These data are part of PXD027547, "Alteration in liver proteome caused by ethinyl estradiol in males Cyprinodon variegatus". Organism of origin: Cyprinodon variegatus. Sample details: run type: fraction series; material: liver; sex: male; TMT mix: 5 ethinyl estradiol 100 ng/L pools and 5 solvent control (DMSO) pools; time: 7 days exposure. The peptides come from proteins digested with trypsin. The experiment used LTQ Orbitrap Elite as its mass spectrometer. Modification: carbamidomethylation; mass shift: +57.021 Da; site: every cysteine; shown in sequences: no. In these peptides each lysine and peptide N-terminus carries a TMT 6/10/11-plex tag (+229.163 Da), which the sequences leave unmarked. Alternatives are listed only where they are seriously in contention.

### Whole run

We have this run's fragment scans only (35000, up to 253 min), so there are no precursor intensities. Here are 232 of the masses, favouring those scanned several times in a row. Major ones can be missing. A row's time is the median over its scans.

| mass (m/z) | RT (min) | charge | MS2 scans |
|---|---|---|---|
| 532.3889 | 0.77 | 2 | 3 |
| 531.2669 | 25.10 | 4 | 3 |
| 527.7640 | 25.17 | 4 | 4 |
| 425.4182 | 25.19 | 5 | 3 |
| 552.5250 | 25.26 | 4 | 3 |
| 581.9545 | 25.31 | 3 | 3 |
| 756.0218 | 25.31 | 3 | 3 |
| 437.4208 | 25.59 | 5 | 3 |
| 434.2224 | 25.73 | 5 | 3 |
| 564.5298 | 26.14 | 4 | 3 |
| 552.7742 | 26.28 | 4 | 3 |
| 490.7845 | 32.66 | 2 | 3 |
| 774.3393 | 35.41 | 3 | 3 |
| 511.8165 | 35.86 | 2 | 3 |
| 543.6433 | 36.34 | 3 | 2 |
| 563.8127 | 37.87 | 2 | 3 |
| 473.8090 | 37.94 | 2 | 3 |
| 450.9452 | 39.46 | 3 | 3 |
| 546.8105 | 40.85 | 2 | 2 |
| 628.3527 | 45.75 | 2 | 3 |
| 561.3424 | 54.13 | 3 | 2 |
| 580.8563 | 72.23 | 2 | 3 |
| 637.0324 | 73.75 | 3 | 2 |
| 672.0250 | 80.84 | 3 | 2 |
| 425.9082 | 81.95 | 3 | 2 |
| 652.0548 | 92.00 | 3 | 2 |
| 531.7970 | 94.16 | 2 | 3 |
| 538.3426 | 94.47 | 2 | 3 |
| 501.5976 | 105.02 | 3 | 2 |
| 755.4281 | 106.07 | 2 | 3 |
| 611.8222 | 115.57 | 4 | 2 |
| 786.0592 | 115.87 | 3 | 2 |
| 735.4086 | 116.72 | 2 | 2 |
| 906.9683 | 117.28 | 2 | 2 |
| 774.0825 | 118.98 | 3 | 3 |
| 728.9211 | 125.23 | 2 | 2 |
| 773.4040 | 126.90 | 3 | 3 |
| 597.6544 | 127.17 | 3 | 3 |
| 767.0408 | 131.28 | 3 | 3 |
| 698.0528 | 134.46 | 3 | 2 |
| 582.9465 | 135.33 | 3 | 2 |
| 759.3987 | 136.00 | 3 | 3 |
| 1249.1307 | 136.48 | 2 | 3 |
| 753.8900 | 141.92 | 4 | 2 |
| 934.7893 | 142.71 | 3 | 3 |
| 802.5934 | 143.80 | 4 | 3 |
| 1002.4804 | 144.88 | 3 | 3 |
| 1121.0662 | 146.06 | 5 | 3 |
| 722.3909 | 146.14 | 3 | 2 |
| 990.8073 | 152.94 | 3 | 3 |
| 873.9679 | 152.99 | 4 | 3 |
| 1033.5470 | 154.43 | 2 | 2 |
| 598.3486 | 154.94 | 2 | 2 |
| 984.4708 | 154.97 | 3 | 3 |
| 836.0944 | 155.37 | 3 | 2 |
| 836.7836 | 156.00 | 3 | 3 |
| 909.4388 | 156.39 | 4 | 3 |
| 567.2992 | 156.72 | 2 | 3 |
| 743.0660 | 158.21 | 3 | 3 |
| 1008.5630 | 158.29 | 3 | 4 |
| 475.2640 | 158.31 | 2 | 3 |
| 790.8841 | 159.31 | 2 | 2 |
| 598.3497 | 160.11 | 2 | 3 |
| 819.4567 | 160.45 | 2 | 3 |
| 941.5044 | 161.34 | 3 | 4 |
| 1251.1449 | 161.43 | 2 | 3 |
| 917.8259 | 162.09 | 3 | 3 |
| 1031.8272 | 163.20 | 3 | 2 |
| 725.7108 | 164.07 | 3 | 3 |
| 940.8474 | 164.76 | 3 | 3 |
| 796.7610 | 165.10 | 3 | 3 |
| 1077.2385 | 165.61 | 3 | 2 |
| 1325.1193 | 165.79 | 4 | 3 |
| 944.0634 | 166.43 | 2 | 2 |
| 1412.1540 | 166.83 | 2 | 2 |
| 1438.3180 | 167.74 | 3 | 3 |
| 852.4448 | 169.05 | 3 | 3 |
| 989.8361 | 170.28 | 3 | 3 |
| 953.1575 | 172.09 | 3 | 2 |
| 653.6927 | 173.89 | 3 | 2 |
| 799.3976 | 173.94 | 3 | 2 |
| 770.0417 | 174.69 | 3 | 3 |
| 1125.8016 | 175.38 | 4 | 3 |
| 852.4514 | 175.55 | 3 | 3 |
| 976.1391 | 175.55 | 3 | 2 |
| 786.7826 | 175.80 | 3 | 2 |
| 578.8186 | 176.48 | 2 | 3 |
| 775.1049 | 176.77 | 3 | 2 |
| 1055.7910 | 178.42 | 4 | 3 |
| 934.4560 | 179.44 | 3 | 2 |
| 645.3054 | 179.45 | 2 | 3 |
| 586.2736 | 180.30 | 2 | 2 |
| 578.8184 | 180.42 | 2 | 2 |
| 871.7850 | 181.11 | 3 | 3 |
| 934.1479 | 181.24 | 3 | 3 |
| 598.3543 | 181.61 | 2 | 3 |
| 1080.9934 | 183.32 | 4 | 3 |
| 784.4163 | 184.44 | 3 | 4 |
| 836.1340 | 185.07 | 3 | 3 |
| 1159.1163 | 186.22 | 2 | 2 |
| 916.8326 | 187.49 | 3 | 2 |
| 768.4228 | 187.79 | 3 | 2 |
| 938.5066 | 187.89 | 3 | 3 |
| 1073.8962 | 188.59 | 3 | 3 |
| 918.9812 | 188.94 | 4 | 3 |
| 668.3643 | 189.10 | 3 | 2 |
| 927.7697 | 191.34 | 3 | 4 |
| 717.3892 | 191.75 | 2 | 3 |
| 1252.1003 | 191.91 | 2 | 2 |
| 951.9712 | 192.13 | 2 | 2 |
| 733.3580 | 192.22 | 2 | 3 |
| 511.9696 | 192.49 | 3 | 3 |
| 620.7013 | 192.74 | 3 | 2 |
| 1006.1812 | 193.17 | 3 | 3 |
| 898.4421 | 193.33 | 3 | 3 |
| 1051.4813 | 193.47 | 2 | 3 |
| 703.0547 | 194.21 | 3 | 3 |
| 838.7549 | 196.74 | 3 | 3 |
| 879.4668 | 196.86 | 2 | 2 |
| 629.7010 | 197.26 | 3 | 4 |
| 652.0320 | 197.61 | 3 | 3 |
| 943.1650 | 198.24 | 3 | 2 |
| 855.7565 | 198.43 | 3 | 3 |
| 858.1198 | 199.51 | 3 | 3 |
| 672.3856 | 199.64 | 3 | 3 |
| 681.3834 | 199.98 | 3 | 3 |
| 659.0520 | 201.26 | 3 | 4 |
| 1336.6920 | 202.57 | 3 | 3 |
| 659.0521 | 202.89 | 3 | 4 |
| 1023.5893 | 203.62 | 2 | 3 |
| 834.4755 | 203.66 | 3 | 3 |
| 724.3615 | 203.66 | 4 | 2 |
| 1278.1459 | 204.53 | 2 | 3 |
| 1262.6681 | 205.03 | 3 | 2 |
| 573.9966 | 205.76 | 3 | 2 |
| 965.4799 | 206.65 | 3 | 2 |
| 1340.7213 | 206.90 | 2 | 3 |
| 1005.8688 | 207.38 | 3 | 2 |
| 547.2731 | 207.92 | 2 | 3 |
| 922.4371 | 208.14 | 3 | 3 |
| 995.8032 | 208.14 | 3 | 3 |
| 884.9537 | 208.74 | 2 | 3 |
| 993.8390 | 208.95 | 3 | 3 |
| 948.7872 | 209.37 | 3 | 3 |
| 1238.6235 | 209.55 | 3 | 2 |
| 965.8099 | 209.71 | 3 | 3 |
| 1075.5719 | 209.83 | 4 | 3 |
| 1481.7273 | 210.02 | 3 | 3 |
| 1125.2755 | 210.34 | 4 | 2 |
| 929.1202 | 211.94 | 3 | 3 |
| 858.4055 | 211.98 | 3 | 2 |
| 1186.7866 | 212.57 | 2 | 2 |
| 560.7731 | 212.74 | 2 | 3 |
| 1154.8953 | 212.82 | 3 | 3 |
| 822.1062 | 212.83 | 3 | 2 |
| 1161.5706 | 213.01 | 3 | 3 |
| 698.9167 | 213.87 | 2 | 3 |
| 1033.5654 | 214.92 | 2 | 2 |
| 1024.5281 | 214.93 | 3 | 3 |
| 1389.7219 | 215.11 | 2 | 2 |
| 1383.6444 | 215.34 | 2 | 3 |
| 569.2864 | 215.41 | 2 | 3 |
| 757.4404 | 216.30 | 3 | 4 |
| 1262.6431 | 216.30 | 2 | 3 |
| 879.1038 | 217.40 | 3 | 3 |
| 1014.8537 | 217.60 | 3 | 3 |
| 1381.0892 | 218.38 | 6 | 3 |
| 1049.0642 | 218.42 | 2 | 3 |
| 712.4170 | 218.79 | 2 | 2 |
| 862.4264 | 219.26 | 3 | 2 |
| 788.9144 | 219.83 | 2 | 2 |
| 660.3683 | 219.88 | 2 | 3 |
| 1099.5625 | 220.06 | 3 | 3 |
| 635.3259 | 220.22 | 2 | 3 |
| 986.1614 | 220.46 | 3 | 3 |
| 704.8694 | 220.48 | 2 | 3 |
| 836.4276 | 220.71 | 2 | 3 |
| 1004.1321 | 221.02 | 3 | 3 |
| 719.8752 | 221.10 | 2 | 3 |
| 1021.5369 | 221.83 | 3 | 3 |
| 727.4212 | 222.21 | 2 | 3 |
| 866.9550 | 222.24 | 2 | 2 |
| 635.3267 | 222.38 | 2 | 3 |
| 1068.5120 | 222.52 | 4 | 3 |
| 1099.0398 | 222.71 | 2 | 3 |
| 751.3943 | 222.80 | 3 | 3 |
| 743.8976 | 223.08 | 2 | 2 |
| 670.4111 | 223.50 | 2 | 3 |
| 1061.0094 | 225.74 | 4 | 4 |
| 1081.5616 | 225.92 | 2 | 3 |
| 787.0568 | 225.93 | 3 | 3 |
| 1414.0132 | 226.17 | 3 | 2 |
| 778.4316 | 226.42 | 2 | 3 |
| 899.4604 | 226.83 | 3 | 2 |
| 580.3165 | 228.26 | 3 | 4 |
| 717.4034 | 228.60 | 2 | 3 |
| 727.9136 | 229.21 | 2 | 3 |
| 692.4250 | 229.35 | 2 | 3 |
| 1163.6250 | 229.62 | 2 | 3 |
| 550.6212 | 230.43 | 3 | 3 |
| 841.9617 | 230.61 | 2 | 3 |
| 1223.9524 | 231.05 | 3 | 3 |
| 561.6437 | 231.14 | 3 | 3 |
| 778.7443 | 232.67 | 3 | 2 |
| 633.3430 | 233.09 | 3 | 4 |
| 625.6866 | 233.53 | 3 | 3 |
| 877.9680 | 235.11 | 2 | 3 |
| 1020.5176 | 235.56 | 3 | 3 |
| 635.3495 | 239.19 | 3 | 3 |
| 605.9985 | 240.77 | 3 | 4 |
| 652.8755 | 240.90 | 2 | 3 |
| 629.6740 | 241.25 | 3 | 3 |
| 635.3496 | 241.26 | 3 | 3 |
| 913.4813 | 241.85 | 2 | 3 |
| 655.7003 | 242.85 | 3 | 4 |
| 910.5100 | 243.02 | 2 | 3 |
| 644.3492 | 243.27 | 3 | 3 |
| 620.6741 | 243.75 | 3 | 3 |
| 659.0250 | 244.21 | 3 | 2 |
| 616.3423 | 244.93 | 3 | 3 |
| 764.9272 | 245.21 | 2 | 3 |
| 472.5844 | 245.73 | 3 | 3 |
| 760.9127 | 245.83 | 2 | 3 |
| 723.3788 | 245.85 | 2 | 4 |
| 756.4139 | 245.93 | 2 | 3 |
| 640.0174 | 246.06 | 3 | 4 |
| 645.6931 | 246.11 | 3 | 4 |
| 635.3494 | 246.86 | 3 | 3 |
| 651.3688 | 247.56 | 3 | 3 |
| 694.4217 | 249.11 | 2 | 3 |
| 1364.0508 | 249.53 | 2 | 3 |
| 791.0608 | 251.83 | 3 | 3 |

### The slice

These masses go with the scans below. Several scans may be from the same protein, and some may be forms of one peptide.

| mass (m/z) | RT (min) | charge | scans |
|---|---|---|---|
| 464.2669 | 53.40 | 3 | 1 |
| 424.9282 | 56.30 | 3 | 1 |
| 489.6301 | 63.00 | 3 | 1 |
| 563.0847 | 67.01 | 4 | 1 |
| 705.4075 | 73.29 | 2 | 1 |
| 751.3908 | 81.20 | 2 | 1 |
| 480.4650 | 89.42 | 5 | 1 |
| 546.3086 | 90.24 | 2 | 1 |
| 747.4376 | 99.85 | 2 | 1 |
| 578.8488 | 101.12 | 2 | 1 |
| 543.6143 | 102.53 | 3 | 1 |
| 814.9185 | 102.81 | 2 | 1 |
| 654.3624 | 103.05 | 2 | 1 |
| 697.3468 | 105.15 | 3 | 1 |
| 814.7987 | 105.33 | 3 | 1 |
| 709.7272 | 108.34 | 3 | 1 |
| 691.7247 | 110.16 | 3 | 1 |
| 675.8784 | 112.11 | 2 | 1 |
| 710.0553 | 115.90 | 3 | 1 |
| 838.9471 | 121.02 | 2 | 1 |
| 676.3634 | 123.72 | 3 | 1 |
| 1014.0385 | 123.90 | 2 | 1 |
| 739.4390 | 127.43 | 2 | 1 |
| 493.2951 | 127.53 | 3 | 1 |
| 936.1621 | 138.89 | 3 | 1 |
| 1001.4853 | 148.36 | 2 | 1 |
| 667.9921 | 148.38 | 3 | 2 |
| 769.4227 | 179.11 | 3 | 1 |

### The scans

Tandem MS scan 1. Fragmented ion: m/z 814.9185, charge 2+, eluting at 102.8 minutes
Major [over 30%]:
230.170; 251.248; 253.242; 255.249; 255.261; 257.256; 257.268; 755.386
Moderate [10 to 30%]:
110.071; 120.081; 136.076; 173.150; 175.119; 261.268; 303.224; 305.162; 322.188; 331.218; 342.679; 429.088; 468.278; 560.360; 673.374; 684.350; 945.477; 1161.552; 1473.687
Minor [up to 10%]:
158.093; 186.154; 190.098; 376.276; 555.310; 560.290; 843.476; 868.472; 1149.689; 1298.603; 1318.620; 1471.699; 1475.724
Potential peptides:
  THSEALFYEFR: 99%
Ion assignments: imm. H at 110.071 | imm. F at 120.081 | imm. Y at 136.076 | y1-NH3 at 158.093 | y1 at 175.119 | tag ion at 230.170 | a1 at 303.224 | y2-NH3 at 305.162 | y2 at 322.188 | b1 at 331.218 | b2 at 468.278 | b3 at 555.310 | b4 at 684.350 | b5 at 755.386 | b6 at 868.472 | y7 at 945.477 | y9 at 1161.552 | y10 at 1298.603

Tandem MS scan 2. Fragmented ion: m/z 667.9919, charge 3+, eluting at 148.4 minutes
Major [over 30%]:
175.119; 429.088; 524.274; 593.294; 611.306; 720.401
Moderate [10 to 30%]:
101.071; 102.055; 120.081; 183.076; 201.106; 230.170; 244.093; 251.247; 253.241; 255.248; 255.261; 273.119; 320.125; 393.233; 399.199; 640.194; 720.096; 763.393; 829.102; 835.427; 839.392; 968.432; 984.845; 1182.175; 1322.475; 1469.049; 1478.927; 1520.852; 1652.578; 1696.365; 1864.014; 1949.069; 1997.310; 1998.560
Potential peptides:
  YMSPMEAQDFGLIDR: 99%
Ion assignments: imm. Q at 101.071 | imm. E at 102.055 | imm. F at 120.081 | y1 at 175.119 | tag ion at 230.170 | internal QD at 244.093 | y2-NH3 at 273.119 | internal DFG at 320.125 | b1 at 393.233 | b2 at 524.274 | b3-H2O at 593.294 | b3 at 611.306 | y6 at 720.401 | y7 at 835.427 | b5 at 839.392 | b6 at 968.432

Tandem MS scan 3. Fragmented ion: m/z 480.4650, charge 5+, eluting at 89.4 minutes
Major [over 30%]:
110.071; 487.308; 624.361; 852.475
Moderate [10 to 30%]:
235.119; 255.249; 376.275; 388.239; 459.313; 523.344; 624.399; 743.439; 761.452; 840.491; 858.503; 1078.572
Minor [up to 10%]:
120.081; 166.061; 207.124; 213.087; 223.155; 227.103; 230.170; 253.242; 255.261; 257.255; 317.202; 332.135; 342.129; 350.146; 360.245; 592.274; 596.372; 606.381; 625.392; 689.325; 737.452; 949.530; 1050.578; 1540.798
Potential peptides:
  SAVHIDPEIHPDPHTFK: 99%
Ion assignments: imm. H at 110.071 | imm. F at 120.081 | internal HP-CO at 207.124 | internal DP at 213.087 | internal PE at 227.103 | tag ion at 230.170 | internal HP at 235.119 | b1 at 317.202 | internal DPE at 342.129 | internal HPD at 350.146 | a2 at 360.245 | y1 at 376.275 | b2 at 388.239 | a3 at 459.313 | b3 at 487.308 | y2 at 523.344 | a4 at 596.372 | y3-H2O at 606.381 | b4 at 624.361 | internal PEIHPD at 689.325 | b5 at 737.452 | y4-H2O at 743.439 | y4 at 761.452 | y5-H2O at 840.491 | b6 at 852.475 | y5 at 858.503 | b7 at 949.530 | a8 at 1050.578 | b8 at 1078.572 | b12 at 1540.798

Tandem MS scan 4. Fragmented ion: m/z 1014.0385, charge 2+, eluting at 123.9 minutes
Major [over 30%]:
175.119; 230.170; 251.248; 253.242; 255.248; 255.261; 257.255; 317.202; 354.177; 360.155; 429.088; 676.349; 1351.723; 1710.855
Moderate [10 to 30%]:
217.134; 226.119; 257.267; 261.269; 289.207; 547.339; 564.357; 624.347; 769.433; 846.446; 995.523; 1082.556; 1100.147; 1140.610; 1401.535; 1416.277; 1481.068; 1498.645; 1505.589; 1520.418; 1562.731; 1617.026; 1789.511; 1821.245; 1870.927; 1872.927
Potential peptides:
  SPFDVAVSPEAGPQQIR: 90%
Ion assignments: y1 at 175.119 | internal AGP at 226.119 | tag ion at 230.170 | a1 at 289.207 | b1 at 317.202 | internal PQQ at 354.177 | internal PFD at 360.155 | y5-NH3 at 624.347 | b4 at 676.349 | y7 at 769.433 | b6 at 846.446 | y9 at 995.523 | y10 at 1082.556 | y13 at 1351.723 | y16 at 1710.855

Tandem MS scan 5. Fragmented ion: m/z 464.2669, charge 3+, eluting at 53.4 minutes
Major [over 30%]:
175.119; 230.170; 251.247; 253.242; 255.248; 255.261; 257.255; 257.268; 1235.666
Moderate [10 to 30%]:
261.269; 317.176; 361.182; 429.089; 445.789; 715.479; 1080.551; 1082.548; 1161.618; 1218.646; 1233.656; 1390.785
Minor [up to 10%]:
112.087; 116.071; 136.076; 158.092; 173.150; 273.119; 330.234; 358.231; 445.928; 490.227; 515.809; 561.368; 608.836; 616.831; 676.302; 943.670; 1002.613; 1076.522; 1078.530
Potential peptides:
  QKWEADR: 90%
Ion assignments: imm. R-NH3 at 112.087 | y1-NH3 at 158.092 | y1 at 175.119 | tag ion at 230.170 | y2-NH3 at 273.119 | a1 at 330.234 | b1 at 358.231 | y3 at 361.182 | y4 at 490.227 | b4++ at 515.809 | b6++ at 608.836 | y5 at 676.302 | b2 at 715.479 | p at 1390.785

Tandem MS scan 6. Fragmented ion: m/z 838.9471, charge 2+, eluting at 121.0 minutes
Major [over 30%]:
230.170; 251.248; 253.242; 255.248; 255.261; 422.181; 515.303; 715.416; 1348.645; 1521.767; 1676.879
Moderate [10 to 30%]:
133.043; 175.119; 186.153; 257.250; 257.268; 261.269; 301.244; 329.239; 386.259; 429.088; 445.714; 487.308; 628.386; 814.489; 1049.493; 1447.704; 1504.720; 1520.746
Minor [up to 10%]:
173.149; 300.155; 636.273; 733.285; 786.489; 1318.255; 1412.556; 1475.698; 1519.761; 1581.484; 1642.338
Potential peptides:
  VGEISVLNVDCSR: 99%
Ion assignments: imm. C(cam) at 133.043 | y1 at 175.119 | tag ion at 230.170 | internal GEI at 300.155 | a1 at 301.244 | b1 at 329.239 | b2 at 386.259 | y3 at 422.181 | a3 at 487.308 | b3 at 515.303 | b4 at 628.386 | y5 at 636.273 | b5 at 715.416 | y6-NH3 at 733.285 | a6 at 786.489 | b6 at 814.489 | y9 at 1049.493 | y12 at 1348.645 | p at 1676.879

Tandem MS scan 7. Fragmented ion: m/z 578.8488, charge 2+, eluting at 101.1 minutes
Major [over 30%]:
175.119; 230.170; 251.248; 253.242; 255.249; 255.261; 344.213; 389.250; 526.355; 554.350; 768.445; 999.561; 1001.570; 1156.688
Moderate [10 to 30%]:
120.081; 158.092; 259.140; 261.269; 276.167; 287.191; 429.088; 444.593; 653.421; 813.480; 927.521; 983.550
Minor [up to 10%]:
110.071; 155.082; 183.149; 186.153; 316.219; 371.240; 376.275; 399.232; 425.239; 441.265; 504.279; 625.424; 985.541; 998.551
Potential peptides:
  GGPLVDLTR: 99%
Ion assignments: y1-NH3 at 158.092 | y1 at 175.119 | tag ion at 230.170 | y2-NH3 at 259.140 | y2 at 276.167 | b1 at 287.191 | a2 at 316.219 | b2 at 344.213 | y3-H2O at 371.240 | y3 at 389.250 | internal PLVD at 425.239 | b3 at 441.265 | y4 at 504.279 | a4 at 526.355 | b4 at 554.350 | a5 at 625.424 | b5 at 653.421 | b6 at 768.445 | y7 at 813.480 | p at 1156.688

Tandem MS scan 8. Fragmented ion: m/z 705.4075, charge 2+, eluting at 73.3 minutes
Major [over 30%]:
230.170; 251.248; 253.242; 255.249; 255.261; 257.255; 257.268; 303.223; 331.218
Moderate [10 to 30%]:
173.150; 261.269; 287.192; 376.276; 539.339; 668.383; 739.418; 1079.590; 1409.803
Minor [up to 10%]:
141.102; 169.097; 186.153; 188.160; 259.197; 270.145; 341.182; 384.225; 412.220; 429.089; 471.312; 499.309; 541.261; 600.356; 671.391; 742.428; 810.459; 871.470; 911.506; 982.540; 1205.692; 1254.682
Potential peptides:
  TPATAAEYK: 99%
Ion assignments: tag ion at 230.170 | internal PAT at 270.145 | a1 at 303.223 | b1 at 331.218 | internal PATA at 341.182 | y1 at 376.276 | internal PATAA at 412.220 | a3 at 471.312 | b3 at 499.309 | y2 at 539.339 | internal PATAAE at 541.261 | b4 at 600.356 | y3 at 668.383 | b5 at 671.391 | y4 at 739.418 | b6 at 742.428 | y5 at 810.459 | b7 at 871.470 | y6 at 911.506 | y7 at 982.540 | y8 at 1079.590 | p at 1409.803

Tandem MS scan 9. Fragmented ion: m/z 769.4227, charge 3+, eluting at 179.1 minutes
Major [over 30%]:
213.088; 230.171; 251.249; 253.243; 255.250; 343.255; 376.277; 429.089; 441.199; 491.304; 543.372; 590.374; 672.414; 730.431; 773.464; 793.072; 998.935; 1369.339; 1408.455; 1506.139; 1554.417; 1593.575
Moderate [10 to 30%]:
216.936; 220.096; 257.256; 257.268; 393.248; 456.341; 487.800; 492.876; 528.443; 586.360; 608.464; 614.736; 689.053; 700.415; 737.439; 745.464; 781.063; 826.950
Potential peptides:
  LLSETPDLDLDQFVDK: 99%
Ion assignments: tag ion at 230.171 | b1 at 343.255 | y1 at 376.277 | internal PDLD at 441.199 | b2 at 456.341 | y2 at 491.304 | b3 at 543.372 | y3 at 590.374 | b4 at 672.414 | y4 at 737.439 | a5 at 745.464 | b5 at 773.464

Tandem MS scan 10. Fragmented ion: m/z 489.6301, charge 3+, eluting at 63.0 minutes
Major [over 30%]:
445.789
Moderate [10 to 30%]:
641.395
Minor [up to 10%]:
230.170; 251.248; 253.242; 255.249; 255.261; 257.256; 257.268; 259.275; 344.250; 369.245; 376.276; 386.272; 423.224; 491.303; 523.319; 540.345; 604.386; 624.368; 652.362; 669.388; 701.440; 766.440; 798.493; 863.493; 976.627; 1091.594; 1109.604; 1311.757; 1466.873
Potential peptides:
  RPGEPPLDK: 99%
Ion assignments: tag ion at 230.170 | y1 at 376.276 | b1 at 386.272 | internal PPLD at 423.224 | y2 at 491.303 | b3-NH3 at 523.319 | b3 at 540.345 | y3 at 604.386 | a4 at 641.395 | b4-NH3 at 652.362 | b4 at 669.388 | y4 at 701.440 | b5 at 766.440 | y5 at 798.493 | b6 at 863.493 | p at 1466.873

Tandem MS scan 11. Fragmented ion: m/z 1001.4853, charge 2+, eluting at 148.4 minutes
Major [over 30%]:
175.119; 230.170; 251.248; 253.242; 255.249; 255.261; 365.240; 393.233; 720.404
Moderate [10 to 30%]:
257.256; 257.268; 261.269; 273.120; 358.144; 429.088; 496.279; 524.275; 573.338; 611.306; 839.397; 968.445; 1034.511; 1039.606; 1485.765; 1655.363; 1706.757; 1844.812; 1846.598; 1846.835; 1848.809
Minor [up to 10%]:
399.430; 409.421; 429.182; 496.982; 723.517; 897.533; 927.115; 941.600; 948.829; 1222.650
Same neutral mass as scan 2, in a different charge state and at about the same time. Recurring here: that scan's b1, b2, b3, b5, b6, y1 and y6.
Potential peptides:
  YMSPMEAQDFGLIDR: 99%
Ion assignments: y1 at 175.119 | tag ion at 230.170 | y2-NH3 at 273.120 | internal PME at 358.144 | a1 at 365.240 | b1 at 393.233 | internal PMEA at 429.182 | a2 at 496.279 | b2 at 524.275 | y5 at 573.338 | b3 at 611.306 | y6 at 720.404 | b5 at 839.397 | b6 at 968.445

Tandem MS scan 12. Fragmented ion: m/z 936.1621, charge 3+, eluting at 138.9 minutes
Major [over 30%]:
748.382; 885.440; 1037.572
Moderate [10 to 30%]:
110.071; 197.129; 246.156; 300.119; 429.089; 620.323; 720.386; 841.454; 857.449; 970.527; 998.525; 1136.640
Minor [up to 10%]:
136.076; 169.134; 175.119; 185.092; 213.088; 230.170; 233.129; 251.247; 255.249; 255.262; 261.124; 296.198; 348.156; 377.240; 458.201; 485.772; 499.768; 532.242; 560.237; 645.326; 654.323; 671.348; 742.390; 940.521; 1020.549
Potential peptides:
  FNEQHIPDSPYLVPVVAPVNDAR: 99%
Ion assignments: imm. H at 110.071 | imm. Y at 136.076 | internal VP-CO at 169.134 | y1 at 175.119 | internal SP at 185.092 | internal VP at 197.129 | internal PD at 213.088 | tag ion at 230.170 | internal PY-CO at 233.129 | y2 at 246.156 | internal PY at 261.124 | internal VPV at 296.198 | internal PDS at 300.119 | internal SPY at 348.156 | b1 at 377.240 | y4-NH3 at 458.201 | b6++ at 499.768 | internal PDSPY at 560.237 | b3 at 620.323 | y6-NH3 at 654.323 | y6 at 671.348 | a4 at 720.386 | y7 at 742.390 | b4 at 748.382 | y8 at 841.454 | a5 at 857.449 | b5 at 885.440 | y9 at 940.521 | a6 at 970.527 | b6 at 998.525 | y10-NH3 at 1020.549 | y10 at 1037.572 | y11 at 1136.640

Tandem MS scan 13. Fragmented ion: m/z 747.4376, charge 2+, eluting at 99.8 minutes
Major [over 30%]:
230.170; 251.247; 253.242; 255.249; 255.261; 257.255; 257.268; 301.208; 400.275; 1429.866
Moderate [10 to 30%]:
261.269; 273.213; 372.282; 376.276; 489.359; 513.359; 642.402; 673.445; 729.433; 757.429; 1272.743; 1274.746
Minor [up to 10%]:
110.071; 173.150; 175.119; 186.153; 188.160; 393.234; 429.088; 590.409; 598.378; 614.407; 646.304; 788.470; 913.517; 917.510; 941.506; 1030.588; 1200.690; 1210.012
Potential peptides:
  AVLEDM[+15.9949]TLK: 99%
Ion assignments: tag ion at 230.170 | a1 at 273.213 | b1 at 301.208 | a2 at 372.282 | y1 at 376.276 | b2 at 400.275 | y2 at 489.359 | b3 at 513.359 | y3 at 590.409 | a4 at 614.407 | b4 at 642.402 | y4-CH4SO at 673.445 | a5 at 729.433 | b5 at 757.429 | y5-CH4SO at 788.470 | y6-CH4SO at 917.510

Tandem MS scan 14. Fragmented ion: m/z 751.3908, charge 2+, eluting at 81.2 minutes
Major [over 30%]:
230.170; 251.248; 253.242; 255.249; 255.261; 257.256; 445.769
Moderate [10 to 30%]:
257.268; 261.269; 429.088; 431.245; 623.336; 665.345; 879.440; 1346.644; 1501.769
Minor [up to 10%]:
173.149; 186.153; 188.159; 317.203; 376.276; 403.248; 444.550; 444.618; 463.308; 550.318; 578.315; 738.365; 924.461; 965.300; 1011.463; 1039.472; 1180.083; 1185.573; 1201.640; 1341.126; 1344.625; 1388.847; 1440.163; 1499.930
Potential peptides:
  SNFSVDCSK: 99%
Ion assignments: tag ion at 230.170 | b1 at 317.203 | y1 at 376.276 | a2 at 403.248 | b2 at 431.245 | y2 at 463.308 | a3 at 550.318 | b3 at 578.315 | y3 at 623.336 | b4 at 665.345 | y4 at 738.365 | b6 at 879.440 | y6 at 924.461 | b7 at 1039.472 | y8 at 1185.573 | p at 1501.769

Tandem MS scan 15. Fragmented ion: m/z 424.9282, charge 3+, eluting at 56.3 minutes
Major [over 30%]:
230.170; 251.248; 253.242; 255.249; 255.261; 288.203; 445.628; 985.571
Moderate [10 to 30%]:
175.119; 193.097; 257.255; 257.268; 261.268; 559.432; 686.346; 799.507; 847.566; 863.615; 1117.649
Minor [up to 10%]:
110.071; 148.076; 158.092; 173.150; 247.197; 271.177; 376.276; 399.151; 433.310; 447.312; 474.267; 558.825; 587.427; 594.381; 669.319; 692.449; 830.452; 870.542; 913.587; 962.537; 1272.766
Potential peptides:
  KPDADLR: 85%
Ion assignments: y1-NH3 at 158.092 | y1 at 175.119 | tag ion at 230.170 | y2-NH3 at 271.177 | y2 at 288.203 | internal PDAD at 399.151 | y4 at 474.267 | a1 at 559.432 | b1 at 587.427 | y6-NH3 at 669.319 | y6 at 686.346 | b3 at 799.507 | b4 at 870.542 | b5 at 985.571 | p at 1272.766

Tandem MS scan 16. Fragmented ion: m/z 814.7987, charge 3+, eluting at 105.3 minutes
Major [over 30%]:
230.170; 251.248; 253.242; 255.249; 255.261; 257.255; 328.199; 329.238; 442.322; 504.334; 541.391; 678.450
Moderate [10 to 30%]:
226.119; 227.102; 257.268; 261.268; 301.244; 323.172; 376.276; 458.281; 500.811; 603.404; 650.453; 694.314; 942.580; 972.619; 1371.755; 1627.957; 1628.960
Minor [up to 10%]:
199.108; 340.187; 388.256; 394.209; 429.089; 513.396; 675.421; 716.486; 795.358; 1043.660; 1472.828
Potential peptides:
  VLVHPPQAGQDEPELVQK: 99%
Ion assignments: internal EP-CO at 199.108 | internal PQ at 226.119 | internal EP at 227.102 | tag ion at 230.170 | a1 at 301.244 | internal PPQ at 323.172 | b1 at 329.238 | internal PEL at 340.187 | y1 at 376.276 | b5++ at 388.256 | internal PPQA at 394.209 | b2 at 442.322 | b7++ at 500.811 | y2 at 504.334 | a3 at 513.396 | b3 at 541.391 | y3 at 603.404 | a4 at 650.453 | b4 at 678.450 | y4 at 716.486 | y6 at 942.580 | b11 at 1371.755

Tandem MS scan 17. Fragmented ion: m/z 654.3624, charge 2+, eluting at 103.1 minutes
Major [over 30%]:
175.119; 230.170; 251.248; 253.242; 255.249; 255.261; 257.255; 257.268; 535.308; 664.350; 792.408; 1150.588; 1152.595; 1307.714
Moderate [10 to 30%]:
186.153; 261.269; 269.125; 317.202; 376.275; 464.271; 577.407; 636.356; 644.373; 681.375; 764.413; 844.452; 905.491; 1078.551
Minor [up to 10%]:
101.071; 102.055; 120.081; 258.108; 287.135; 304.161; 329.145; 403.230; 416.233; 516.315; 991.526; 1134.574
Potential peptides:
  SFAEQLVER: 99%
Ion assignments: imm. Q at 101.071 | imm. E at 102.055 | imm. F at 120.081 | y1 at 175.119 | tag ion at 230.170 | y2-NH3 at 287.135 | y2 at 304.161 | b1 at 317.202 | internal AEQ at 329.145 | y3 at 403.230 | b2 at 464.271 | y4 at 516.315 | b3 at 535.308 | a4 at 636.356 | y5 at 644.373 | b4 at 664.350 | a5 at 764.413 | b5 at 792.408 | y7 at 844.452 | b6 at 905.491 | y8 at 991.526 | p at 1307.714

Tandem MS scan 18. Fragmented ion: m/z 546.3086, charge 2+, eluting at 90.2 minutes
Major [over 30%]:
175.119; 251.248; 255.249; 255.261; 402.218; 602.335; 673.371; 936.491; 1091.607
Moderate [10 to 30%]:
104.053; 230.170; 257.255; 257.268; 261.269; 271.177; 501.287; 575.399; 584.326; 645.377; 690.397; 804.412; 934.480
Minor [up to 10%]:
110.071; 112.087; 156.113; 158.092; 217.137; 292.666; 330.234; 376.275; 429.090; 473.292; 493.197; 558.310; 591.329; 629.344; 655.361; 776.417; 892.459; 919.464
Potential peptides:
  GDVTAMIR: 99%
Ion assignments: imm. M at 104.053 | imm. R-NH3 at 112.087 | y1-NH3 at 158.092 | y1 at 175.119 | tag ion at 230.170 | y2-NH3 at 271.177 | b2 at 402.218 | a3 at 473.292 | b3 at 501.287 | b4-H2O at 584.326 | y5 at 591.329 | b4 at 602.335 | a5 at 645.377 | b5-H2O at 655.361 | b5 at 673.371 | y6 at 690.397 | a6 at 776.417 | b6 at 804.412 | p at 1091.607

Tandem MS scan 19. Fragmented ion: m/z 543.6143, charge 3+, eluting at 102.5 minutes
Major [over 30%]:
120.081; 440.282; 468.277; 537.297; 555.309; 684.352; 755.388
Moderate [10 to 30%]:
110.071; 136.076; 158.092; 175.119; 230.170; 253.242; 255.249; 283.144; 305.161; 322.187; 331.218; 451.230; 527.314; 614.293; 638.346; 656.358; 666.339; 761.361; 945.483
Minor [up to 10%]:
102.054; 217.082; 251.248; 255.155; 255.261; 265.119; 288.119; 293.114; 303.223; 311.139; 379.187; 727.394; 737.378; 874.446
The same neutral mass as scan 1, in a different charge state and at about the same time. Recurring here: that scan's b1, b2, b3, b4, b5, y1, y2 and y7.
Potential peptides:
  THSEALFYEFR: 99%
Ion assignments: imm. E at 102.054 | imm. H at 110.071 | imm. F at 120.081 | imm. Y at 136.076 | y1-NH3 at 158.092 | y1 at 175.119 | internal SE at 217.082 | tag ion at 230.170 | internal YE-CO at 265.119 | internal FY-CO at 283.144 | internal SEA at 288.119 | internal YE at 293.114 | a1 at 303.223 | y2-NH3 at 305.161 | internal FY at 311.139 | y2 at 322.187 | b1 at 331.218 | a2 at 440.282 | y3 at 451.230 | b2 at 468.277 | a3 at 527.314 | b3-H2O at 537.297 | b3 at 555.309 | y4 at 614.293 | a4 at 656.358 | b4-H2O at 666.339 | b4 at 684.352 | a5 at 727.394 | b5-H2O at 737.378 | b5 at 755.388 | y5 at 761.361 | y6 at 874.446 | y7 at 945.483

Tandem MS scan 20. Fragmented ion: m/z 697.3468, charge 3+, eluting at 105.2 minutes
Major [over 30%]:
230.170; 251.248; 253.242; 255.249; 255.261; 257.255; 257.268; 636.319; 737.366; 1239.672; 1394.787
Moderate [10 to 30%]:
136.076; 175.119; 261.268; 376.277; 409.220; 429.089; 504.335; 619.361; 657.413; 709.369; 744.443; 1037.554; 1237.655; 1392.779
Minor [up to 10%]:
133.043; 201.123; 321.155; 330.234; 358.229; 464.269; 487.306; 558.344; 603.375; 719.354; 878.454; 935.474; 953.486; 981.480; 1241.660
Potential peptides:
  AYGDTPFSSGCVDQK: 99%
Ion assignments: imm. C(cam) at 133.043 | imm. Y at 136.076 | tag ion at 230.170 | y1 at 376.277 | b2 at 464.269 | y2-NH3 at 487.306 | y2 at 504.335 | y3 at 619.361 | b4 at 636.319 | a5 at 709.369 | b5-H2O at 719.354 | b5 at 737.366 | y5 at 878.454 | y6 at 935.474 | a7 at 953.486 | b7 at 981.480
Likely also present: QSLVSIEAYR/2 at m/z 697.90, with y1 at 175.119 | y3 at 409.220 | b3 at 558.344 | b4 at 657.413 | b5 at 744.443

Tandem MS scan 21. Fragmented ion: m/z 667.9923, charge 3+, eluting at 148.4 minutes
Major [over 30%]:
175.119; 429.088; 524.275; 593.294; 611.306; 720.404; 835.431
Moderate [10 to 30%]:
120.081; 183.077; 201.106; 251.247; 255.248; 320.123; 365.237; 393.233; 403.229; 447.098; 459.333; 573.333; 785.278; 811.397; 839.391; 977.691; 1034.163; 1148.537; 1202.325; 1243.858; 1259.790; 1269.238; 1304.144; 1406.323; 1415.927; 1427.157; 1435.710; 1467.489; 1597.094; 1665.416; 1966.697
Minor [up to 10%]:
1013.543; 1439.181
The same neutral mass as scan 11, in a different charge state and at about the same time. Recurring here: that scan's b1, b2, b3, y1, y5 and y6.
Potential peptides:
  YMSPMEAQDFGLIDR: 99%
Ion assignments: imm. F at 120.081 | y1 at 175.119 | internal DFG at 320.123 | a1 at 365.237 | b1 at 393.233 | y3 at 403.229 | b2 at 524.275 | y5 at 573.333 | b3-H2O at 593.294 | b3 at 611.306 | y6 at 720.404 | y7 at 835.431

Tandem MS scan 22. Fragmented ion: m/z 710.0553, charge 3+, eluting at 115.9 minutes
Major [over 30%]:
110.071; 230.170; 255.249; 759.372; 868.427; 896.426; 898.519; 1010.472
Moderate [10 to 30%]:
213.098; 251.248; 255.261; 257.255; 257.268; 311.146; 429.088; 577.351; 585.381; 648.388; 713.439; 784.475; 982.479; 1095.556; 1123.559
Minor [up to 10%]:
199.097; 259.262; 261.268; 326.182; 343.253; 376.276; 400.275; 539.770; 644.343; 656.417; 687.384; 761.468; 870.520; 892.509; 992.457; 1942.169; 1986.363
Potential peptides:
  AVEN[+0.9840]DHNILMIASNK: 98%
Ion assignments: imm. H at 110.071 | tag ion at 230.170 | y1 at 376.276 | b2 at 400.275 | y3 at 577.351 | b4 at 644.343 | y4 at 648.388 | b5 at 759.372 | y5 at 761.468 | b14-NH3++ at 868.427 | y6 at 892.509 | b6 at 896.426 | a7 at 982.479 | b7-H2O at 992.457 | b7 at 1010.472 | a8 at 1095.556 | b8 at 1123.559

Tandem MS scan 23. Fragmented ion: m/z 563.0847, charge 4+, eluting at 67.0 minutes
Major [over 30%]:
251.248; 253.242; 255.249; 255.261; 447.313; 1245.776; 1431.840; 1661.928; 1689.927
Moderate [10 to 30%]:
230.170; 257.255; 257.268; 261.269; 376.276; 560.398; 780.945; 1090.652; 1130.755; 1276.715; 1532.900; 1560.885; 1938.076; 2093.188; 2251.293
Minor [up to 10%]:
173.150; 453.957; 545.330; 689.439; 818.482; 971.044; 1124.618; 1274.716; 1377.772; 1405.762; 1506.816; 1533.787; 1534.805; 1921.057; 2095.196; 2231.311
Potential peptides:
  AKKDDADEEIAK: 99%
Ion assignments: tag ion at 230.170 | y1 at 376.276 | y2 at 447.313 | y3 at 560.398 | y4 at 689.439 | b8++ at 780.945 | y5 at 818.482 | b4 at 1130.755 | b5 at 1245.776 | b7 at 1431.840 | b8 at 1560.885 | a9 at 1661.928 | b9 at 1689.927

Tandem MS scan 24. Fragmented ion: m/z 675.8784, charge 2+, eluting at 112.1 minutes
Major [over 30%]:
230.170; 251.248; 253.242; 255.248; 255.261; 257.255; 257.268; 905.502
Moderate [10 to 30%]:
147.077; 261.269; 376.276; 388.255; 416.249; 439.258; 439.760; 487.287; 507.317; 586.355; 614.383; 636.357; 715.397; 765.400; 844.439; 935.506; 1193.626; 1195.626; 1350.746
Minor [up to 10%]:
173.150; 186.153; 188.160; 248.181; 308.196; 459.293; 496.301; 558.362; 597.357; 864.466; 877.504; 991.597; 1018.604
Potential peptides:
  WAVEEMK: 99%
Ion assignments: tag ion at 230.170 | y1 at 376.276 | a1 at 388.255 | b1 at 416.249 | a2 at 459.293 | b2 at 487.287 | y2 at 507.317 | a3 at 558.362 | b3 at 586.355 | y3 at 636.357 | b4 at 715.397 | y4 at 765.400 | b5 at 844.439 | y5 at 864.466 | y6 at 935.506 | p at 1350.746

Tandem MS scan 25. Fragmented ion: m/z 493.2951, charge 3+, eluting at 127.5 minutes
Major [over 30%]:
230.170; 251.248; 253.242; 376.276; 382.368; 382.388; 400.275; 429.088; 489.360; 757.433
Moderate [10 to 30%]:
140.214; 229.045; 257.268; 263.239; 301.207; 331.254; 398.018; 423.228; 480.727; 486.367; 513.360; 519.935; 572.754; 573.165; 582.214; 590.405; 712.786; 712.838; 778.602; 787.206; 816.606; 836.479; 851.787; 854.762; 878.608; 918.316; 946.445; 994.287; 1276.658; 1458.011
Compared with scan 13, this peptide measures about 16.00 Da lighter. Shared peaks include scan 13's b1, b2, b3, b5, y1, y2 and y3.
Potential peptides:
  AVLEDMTLK: 99%
Ion assignments: tag ion at 230.170 | b1 at 301.207 | y1 at 376.276 | b2 at 400.275 | y2 at 489.360 | b3 at 513.360 | y3 at 590.405 | b5 at 757.433 | y5 at 836.479

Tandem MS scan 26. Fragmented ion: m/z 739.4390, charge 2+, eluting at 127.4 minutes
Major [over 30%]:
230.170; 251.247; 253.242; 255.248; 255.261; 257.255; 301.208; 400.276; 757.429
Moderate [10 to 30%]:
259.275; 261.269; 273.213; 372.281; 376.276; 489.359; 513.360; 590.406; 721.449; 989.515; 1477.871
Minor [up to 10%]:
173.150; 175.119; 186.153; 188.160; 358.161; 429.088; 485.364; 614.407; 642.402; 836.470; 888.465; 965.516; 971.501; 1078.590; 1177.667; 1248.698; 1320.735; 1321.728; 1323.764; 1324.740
Same neutral mass as scan 25, at another charge and at about the same time. The peaks in common include that scan's b1, b2, b3, b5, y1, y2, y3 and y5.
Potential peptides:
  AVLEDMTLK: 99%
Ion assignments: tag ion at 230.170 | a1 at 273.213 | b1 at 301.208 | internal LED at 358.161 | a2 at 372.281 | y1 at 376.276 | b2 at 400.276 | a3 at 485.364 | y2 at 489.359 | b3 at 513.360 | y3 at 590.406 | a4 at 614.407 | b4 at 642.402 | y4 at 721.449 | b5 at 757.429 | y5 at 836.470 | b6 at 888.465 | y6 at 965.516 | b7-H2O at 971.501 | b7 at 989.515 | y7 at 1078.590 | y8 at 1177.667 | p at 1477.871

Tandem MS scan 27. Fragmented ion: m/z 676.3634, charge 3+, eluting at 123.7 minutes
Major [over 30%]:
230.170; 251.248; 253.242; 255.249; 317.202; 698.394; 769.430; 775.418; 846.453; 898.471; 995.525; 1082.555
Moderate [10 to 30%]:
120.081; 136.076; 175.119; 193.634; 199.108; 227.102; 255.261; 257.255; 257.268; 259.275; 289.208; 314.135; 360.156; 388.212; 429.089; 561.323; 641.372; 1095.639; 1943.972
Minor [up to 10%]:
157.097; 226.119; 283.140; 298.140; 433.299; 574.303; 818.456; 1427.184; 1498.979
The same neutral mass as scan 4, in a different charge state and at about the same time. Recurring here: scan 4's b1, b6, y1, y7, y9 and y10.
Potential peptides:
  SPFDVAVSPEAGPQQIR: 99%
Ion assignments: imm. F at 120.081 | y1 at 175.119 | internal PE-CO at 199.108 | internal PQ at 226.119 | internal PE at 227.102 | tag ion at 230.170 | internal GPQ at 283.140 | a1 at 289.208 | internal PEA at 298.140 | internal SPE at 314.135 | b1 at 317.202 | internal PFD at 360.156 | b3 at 561.323 | y5 at 641.372 | y6 at 698.394 | y7 at 769.430 | b5 at 775.418 | a6 at 818.456 | b6 at 846.453 | y8 at 898.471 | y9 at 995.525 | y10 at 1082.555

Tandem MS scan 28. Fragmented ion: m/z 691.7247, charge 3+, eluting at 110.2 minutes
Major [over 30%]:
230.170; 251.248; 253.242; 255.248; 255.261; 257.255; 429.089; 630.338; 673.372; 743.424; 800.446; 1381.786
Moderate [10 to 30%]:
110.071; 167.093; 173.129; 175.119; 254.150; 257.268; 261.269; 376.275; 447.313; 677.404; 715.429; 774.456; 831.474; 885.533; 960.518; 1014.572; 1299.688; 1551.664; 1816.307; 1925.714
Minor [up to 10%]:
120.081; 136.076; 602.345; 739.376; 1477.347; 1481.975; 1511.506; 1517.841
Potential peptides:
  GAGTGGLGLTVEGPTEAK: 99%
Ion assignments: tag ion at 230.170 | y1 at 376.275 | y2 at 447.313 | a6 at 602.345 | b6 at 630.338 | y4 at 677.404 | a7 at 715.429 | b7 at 743.424 | y5 at 774.456 | b8 at 800.446 | y6 at 831.474 | y7 at 960.518 | b10 at 1014.572

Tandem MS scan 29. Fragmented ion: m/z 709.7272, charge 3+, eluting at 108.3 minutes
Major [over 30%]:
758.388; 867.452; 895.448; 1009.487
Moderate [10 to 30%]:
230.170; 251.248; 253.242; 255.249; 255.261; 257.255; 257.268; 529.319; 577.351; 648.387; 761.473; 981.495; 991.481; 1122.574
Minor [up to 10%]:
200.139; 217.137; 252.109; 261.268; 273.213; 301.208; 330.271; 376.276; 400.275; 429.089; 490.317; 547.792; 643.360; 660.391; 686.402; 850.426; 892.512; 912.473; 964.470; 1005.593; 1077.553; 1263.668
Compared with scan 22, this peptide measures about 0.98 Da lighter. Recurring here: that scan's b2, y1, y3, y4, y5 and y6. Shifted by that mass: that scan's b4 to 643.360, b5 to 758.388, b6 to 895.448, b7 to 1009.487, b8 to 1122.574.
Potential peptides:
  AVENDHNILMIASNK: 99%
Ion assignments: tag ion at 230.170 | internal HN at 252.109 | a1 at 273.213 | b1 at 301.208 | y1 at 376.276 | b2 at 400.275 | y2 at 490.317 | b3 at 529.319 | y3 at 577.351 | b4 at 643.360 | y4 at 648.387 | b5 at 758.388 | y5 at 761.473 | b14-H2O++ at 867.452 | y6 at 892.512 | b6 at 895.448 | a7 at 981.495 | b7-H2O at 991.481 | y7 at 1005.593 | b7 at 1009.487 | b8 at 1122.574

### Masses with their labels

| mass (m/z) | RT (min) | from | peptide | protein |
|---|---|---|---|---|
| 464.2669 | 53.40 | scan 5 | QKWEADR | Cytochrome P450 family 8 subfamily B member 1, tandem duplicate 2 (A0A3Q2ECB1) |
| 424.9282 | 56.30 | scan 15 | KPDADLR | Calnexin (A0A3Q2CM77) |
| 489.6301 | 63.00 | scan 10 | RPGEPPLDK | Cytochrome P450 family 8 subfamily B member 1, tandem duplicate 2 (A0A3Q2ECB1) |
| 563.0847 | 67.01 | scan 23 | AKKDDADEEIAK | Calnexin (A0A3Q2CM77) |
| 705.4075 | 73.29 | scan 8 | TPATAAEYK | Calnexin (A0A3Q2CM77) |
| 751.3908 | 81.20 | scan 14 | SNFSVDCSK | Filamin-B-like (A0A3Q2DPS8) |
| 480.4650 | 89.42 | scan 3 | SAVHIDPEIHPDPHTFK | Cytochrome P450 family 8 subfamily B member 1, tandem duplicate 2 (A0A3Q2ECB1) |
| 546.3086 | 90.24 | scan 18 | GDVTAMIR | Filamin-B-like (A0A3Q2DPS8) |
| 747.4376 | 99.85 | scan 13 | AVLEDM[+15.9949]TLK | Cytochrome P450 family 8 subfamily B member 1, tandem duplicate 2 (A0A3Q2ECB1) |
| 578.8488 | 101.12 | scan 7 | GGPLVDLTR | Cytochrome P450 family 8 subfamily B member 1, tandem duplicate 2 (A0A3Q2ECB1) |
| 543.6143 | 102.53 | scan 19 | THSEALFYEFR | Cytochrome P450 family 8 subfamily B member 1, tandem duplicate 2 (A0A3Q2ECB1) |
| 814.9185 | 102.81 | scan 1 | THSEALFYEFR | Cytochrome P450 family 8 subfamily B member 1, tandem duplicate 2 (A0A3Q2ECB1) |
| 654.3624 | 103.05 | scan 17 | SFAEQLVER | Cytochrome P450 family 8 subfamily B member 1, tandem duplicate 2 (A0A3Q2ECB1) |
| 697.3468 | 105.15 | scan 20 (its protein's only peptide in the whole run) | AYGDTPFSSGCVDQK | glycogenin glucosyltransferase (A0A3Q2G3G6) (rests on one peptide) |
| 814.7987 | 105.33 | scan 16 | VLVHPPQAGQDEPELVQK | ATP-dependent Clp protease proteolytic subunit (A0A3Q2CE19) |
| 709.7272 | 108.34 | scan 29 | AVENDHNILMIASNK | Cytochrome P450 family 8 subfamily B member 1, tandem duplicate 2 (A0A3Q2ECB1) |
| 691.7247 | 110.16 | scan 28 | GAGTGGLGLTVEGPTEAK | Filamin-B-like (A0A3Q2DPS8) |
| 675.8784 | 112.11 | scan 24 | WAVEEMK | Calnexin (A0A3Q2CM77) |
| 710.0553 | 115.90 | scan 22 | AVEN[+0.9840]DHNILMIASNK | Cytochrome P450 family 8 subfamily B member 1, tandem duplicate 2 (A0A3Q2ECB1) |
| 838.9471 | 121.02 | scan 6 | VGEISVLNVDCSR | Filamin-B-like (A0A3Q2DPS8) |
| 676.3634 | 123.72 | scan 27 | SPFDVAVSPEAGPQQIR | Filamin-B-like (A0A3Q2DPS8) |
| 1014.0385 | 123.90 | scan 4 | SPFDVAVSPEAGPQQIR | Filamin-B-like (A0A3Q2DPS8) |
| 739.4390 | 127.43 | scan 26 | AVLEDMTLK | Cytochrome P450 family 8 subfamily B member 1, tandem duplicate 2 (A0A3Q2ECB1) |
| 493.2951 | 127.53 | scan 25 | AVLEDMTLK | Cytochrome P450 family 8 subfamily B member 1, tandem duplicate 2 (A0A3Q2ECB1) |
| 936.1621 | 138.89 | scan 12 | FNEQHIPDSPYLVPVVAPVNDAR | Filamin-B-like (A0A3Q2DPS8) |
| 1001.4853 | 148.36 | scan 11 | YMSPMEAQDFGLIDR | ATP-dependent Clp protease proteolytic subunit (A0A3Q2CE19) |
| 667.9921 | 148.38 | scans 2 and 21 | YMSPMEAQDFGLIDR | ATP-dependent Clp protease proteolytic subunit (A0A3Q2CE19) |
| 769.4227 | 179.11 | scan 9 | LLSETPDLDLDQFVDK | Calnexin (A0A3Q2CM77) |

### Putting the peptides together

- Scans 1, 3, 5, 7, 10, 13, 17, 19, 22, 25, 26 and 29: 8 peptides of Cytochrome P450 family 8 subfamily B member 1, tandem duplicate 2 (A0A3Q2ECB1). These scans cover residues 38-46, 110-118, 124-138, 215-225, 243-249, 344-352, 380-388 and 409-425 of its 520 residues.
- Scans 2, 11, 16 and 21: 2 peptides of ATP-dependent Clp protease proteolytic subunit (A0A3Q2CE19). These scans cover residues 200-232 of its 267 residues.
- Scans 4, 6, 12, 14, 18, 27 and 28: 6 peptides of Filamin-B-like (A0A3Q2DPS8). These scans cover residues 386-393, 537-553, 1063-1080, 1144-1156, 2051-2073 and 2316-2324 of its 2387 residues.
- Scans 8, 9, 15, 23 and 24: 5 peptides of Calnexin (A0A3Q2CM77). These scans cover residues 102-113, 118-124, 181-196, 235-241 and 552-560 of its 634 residues.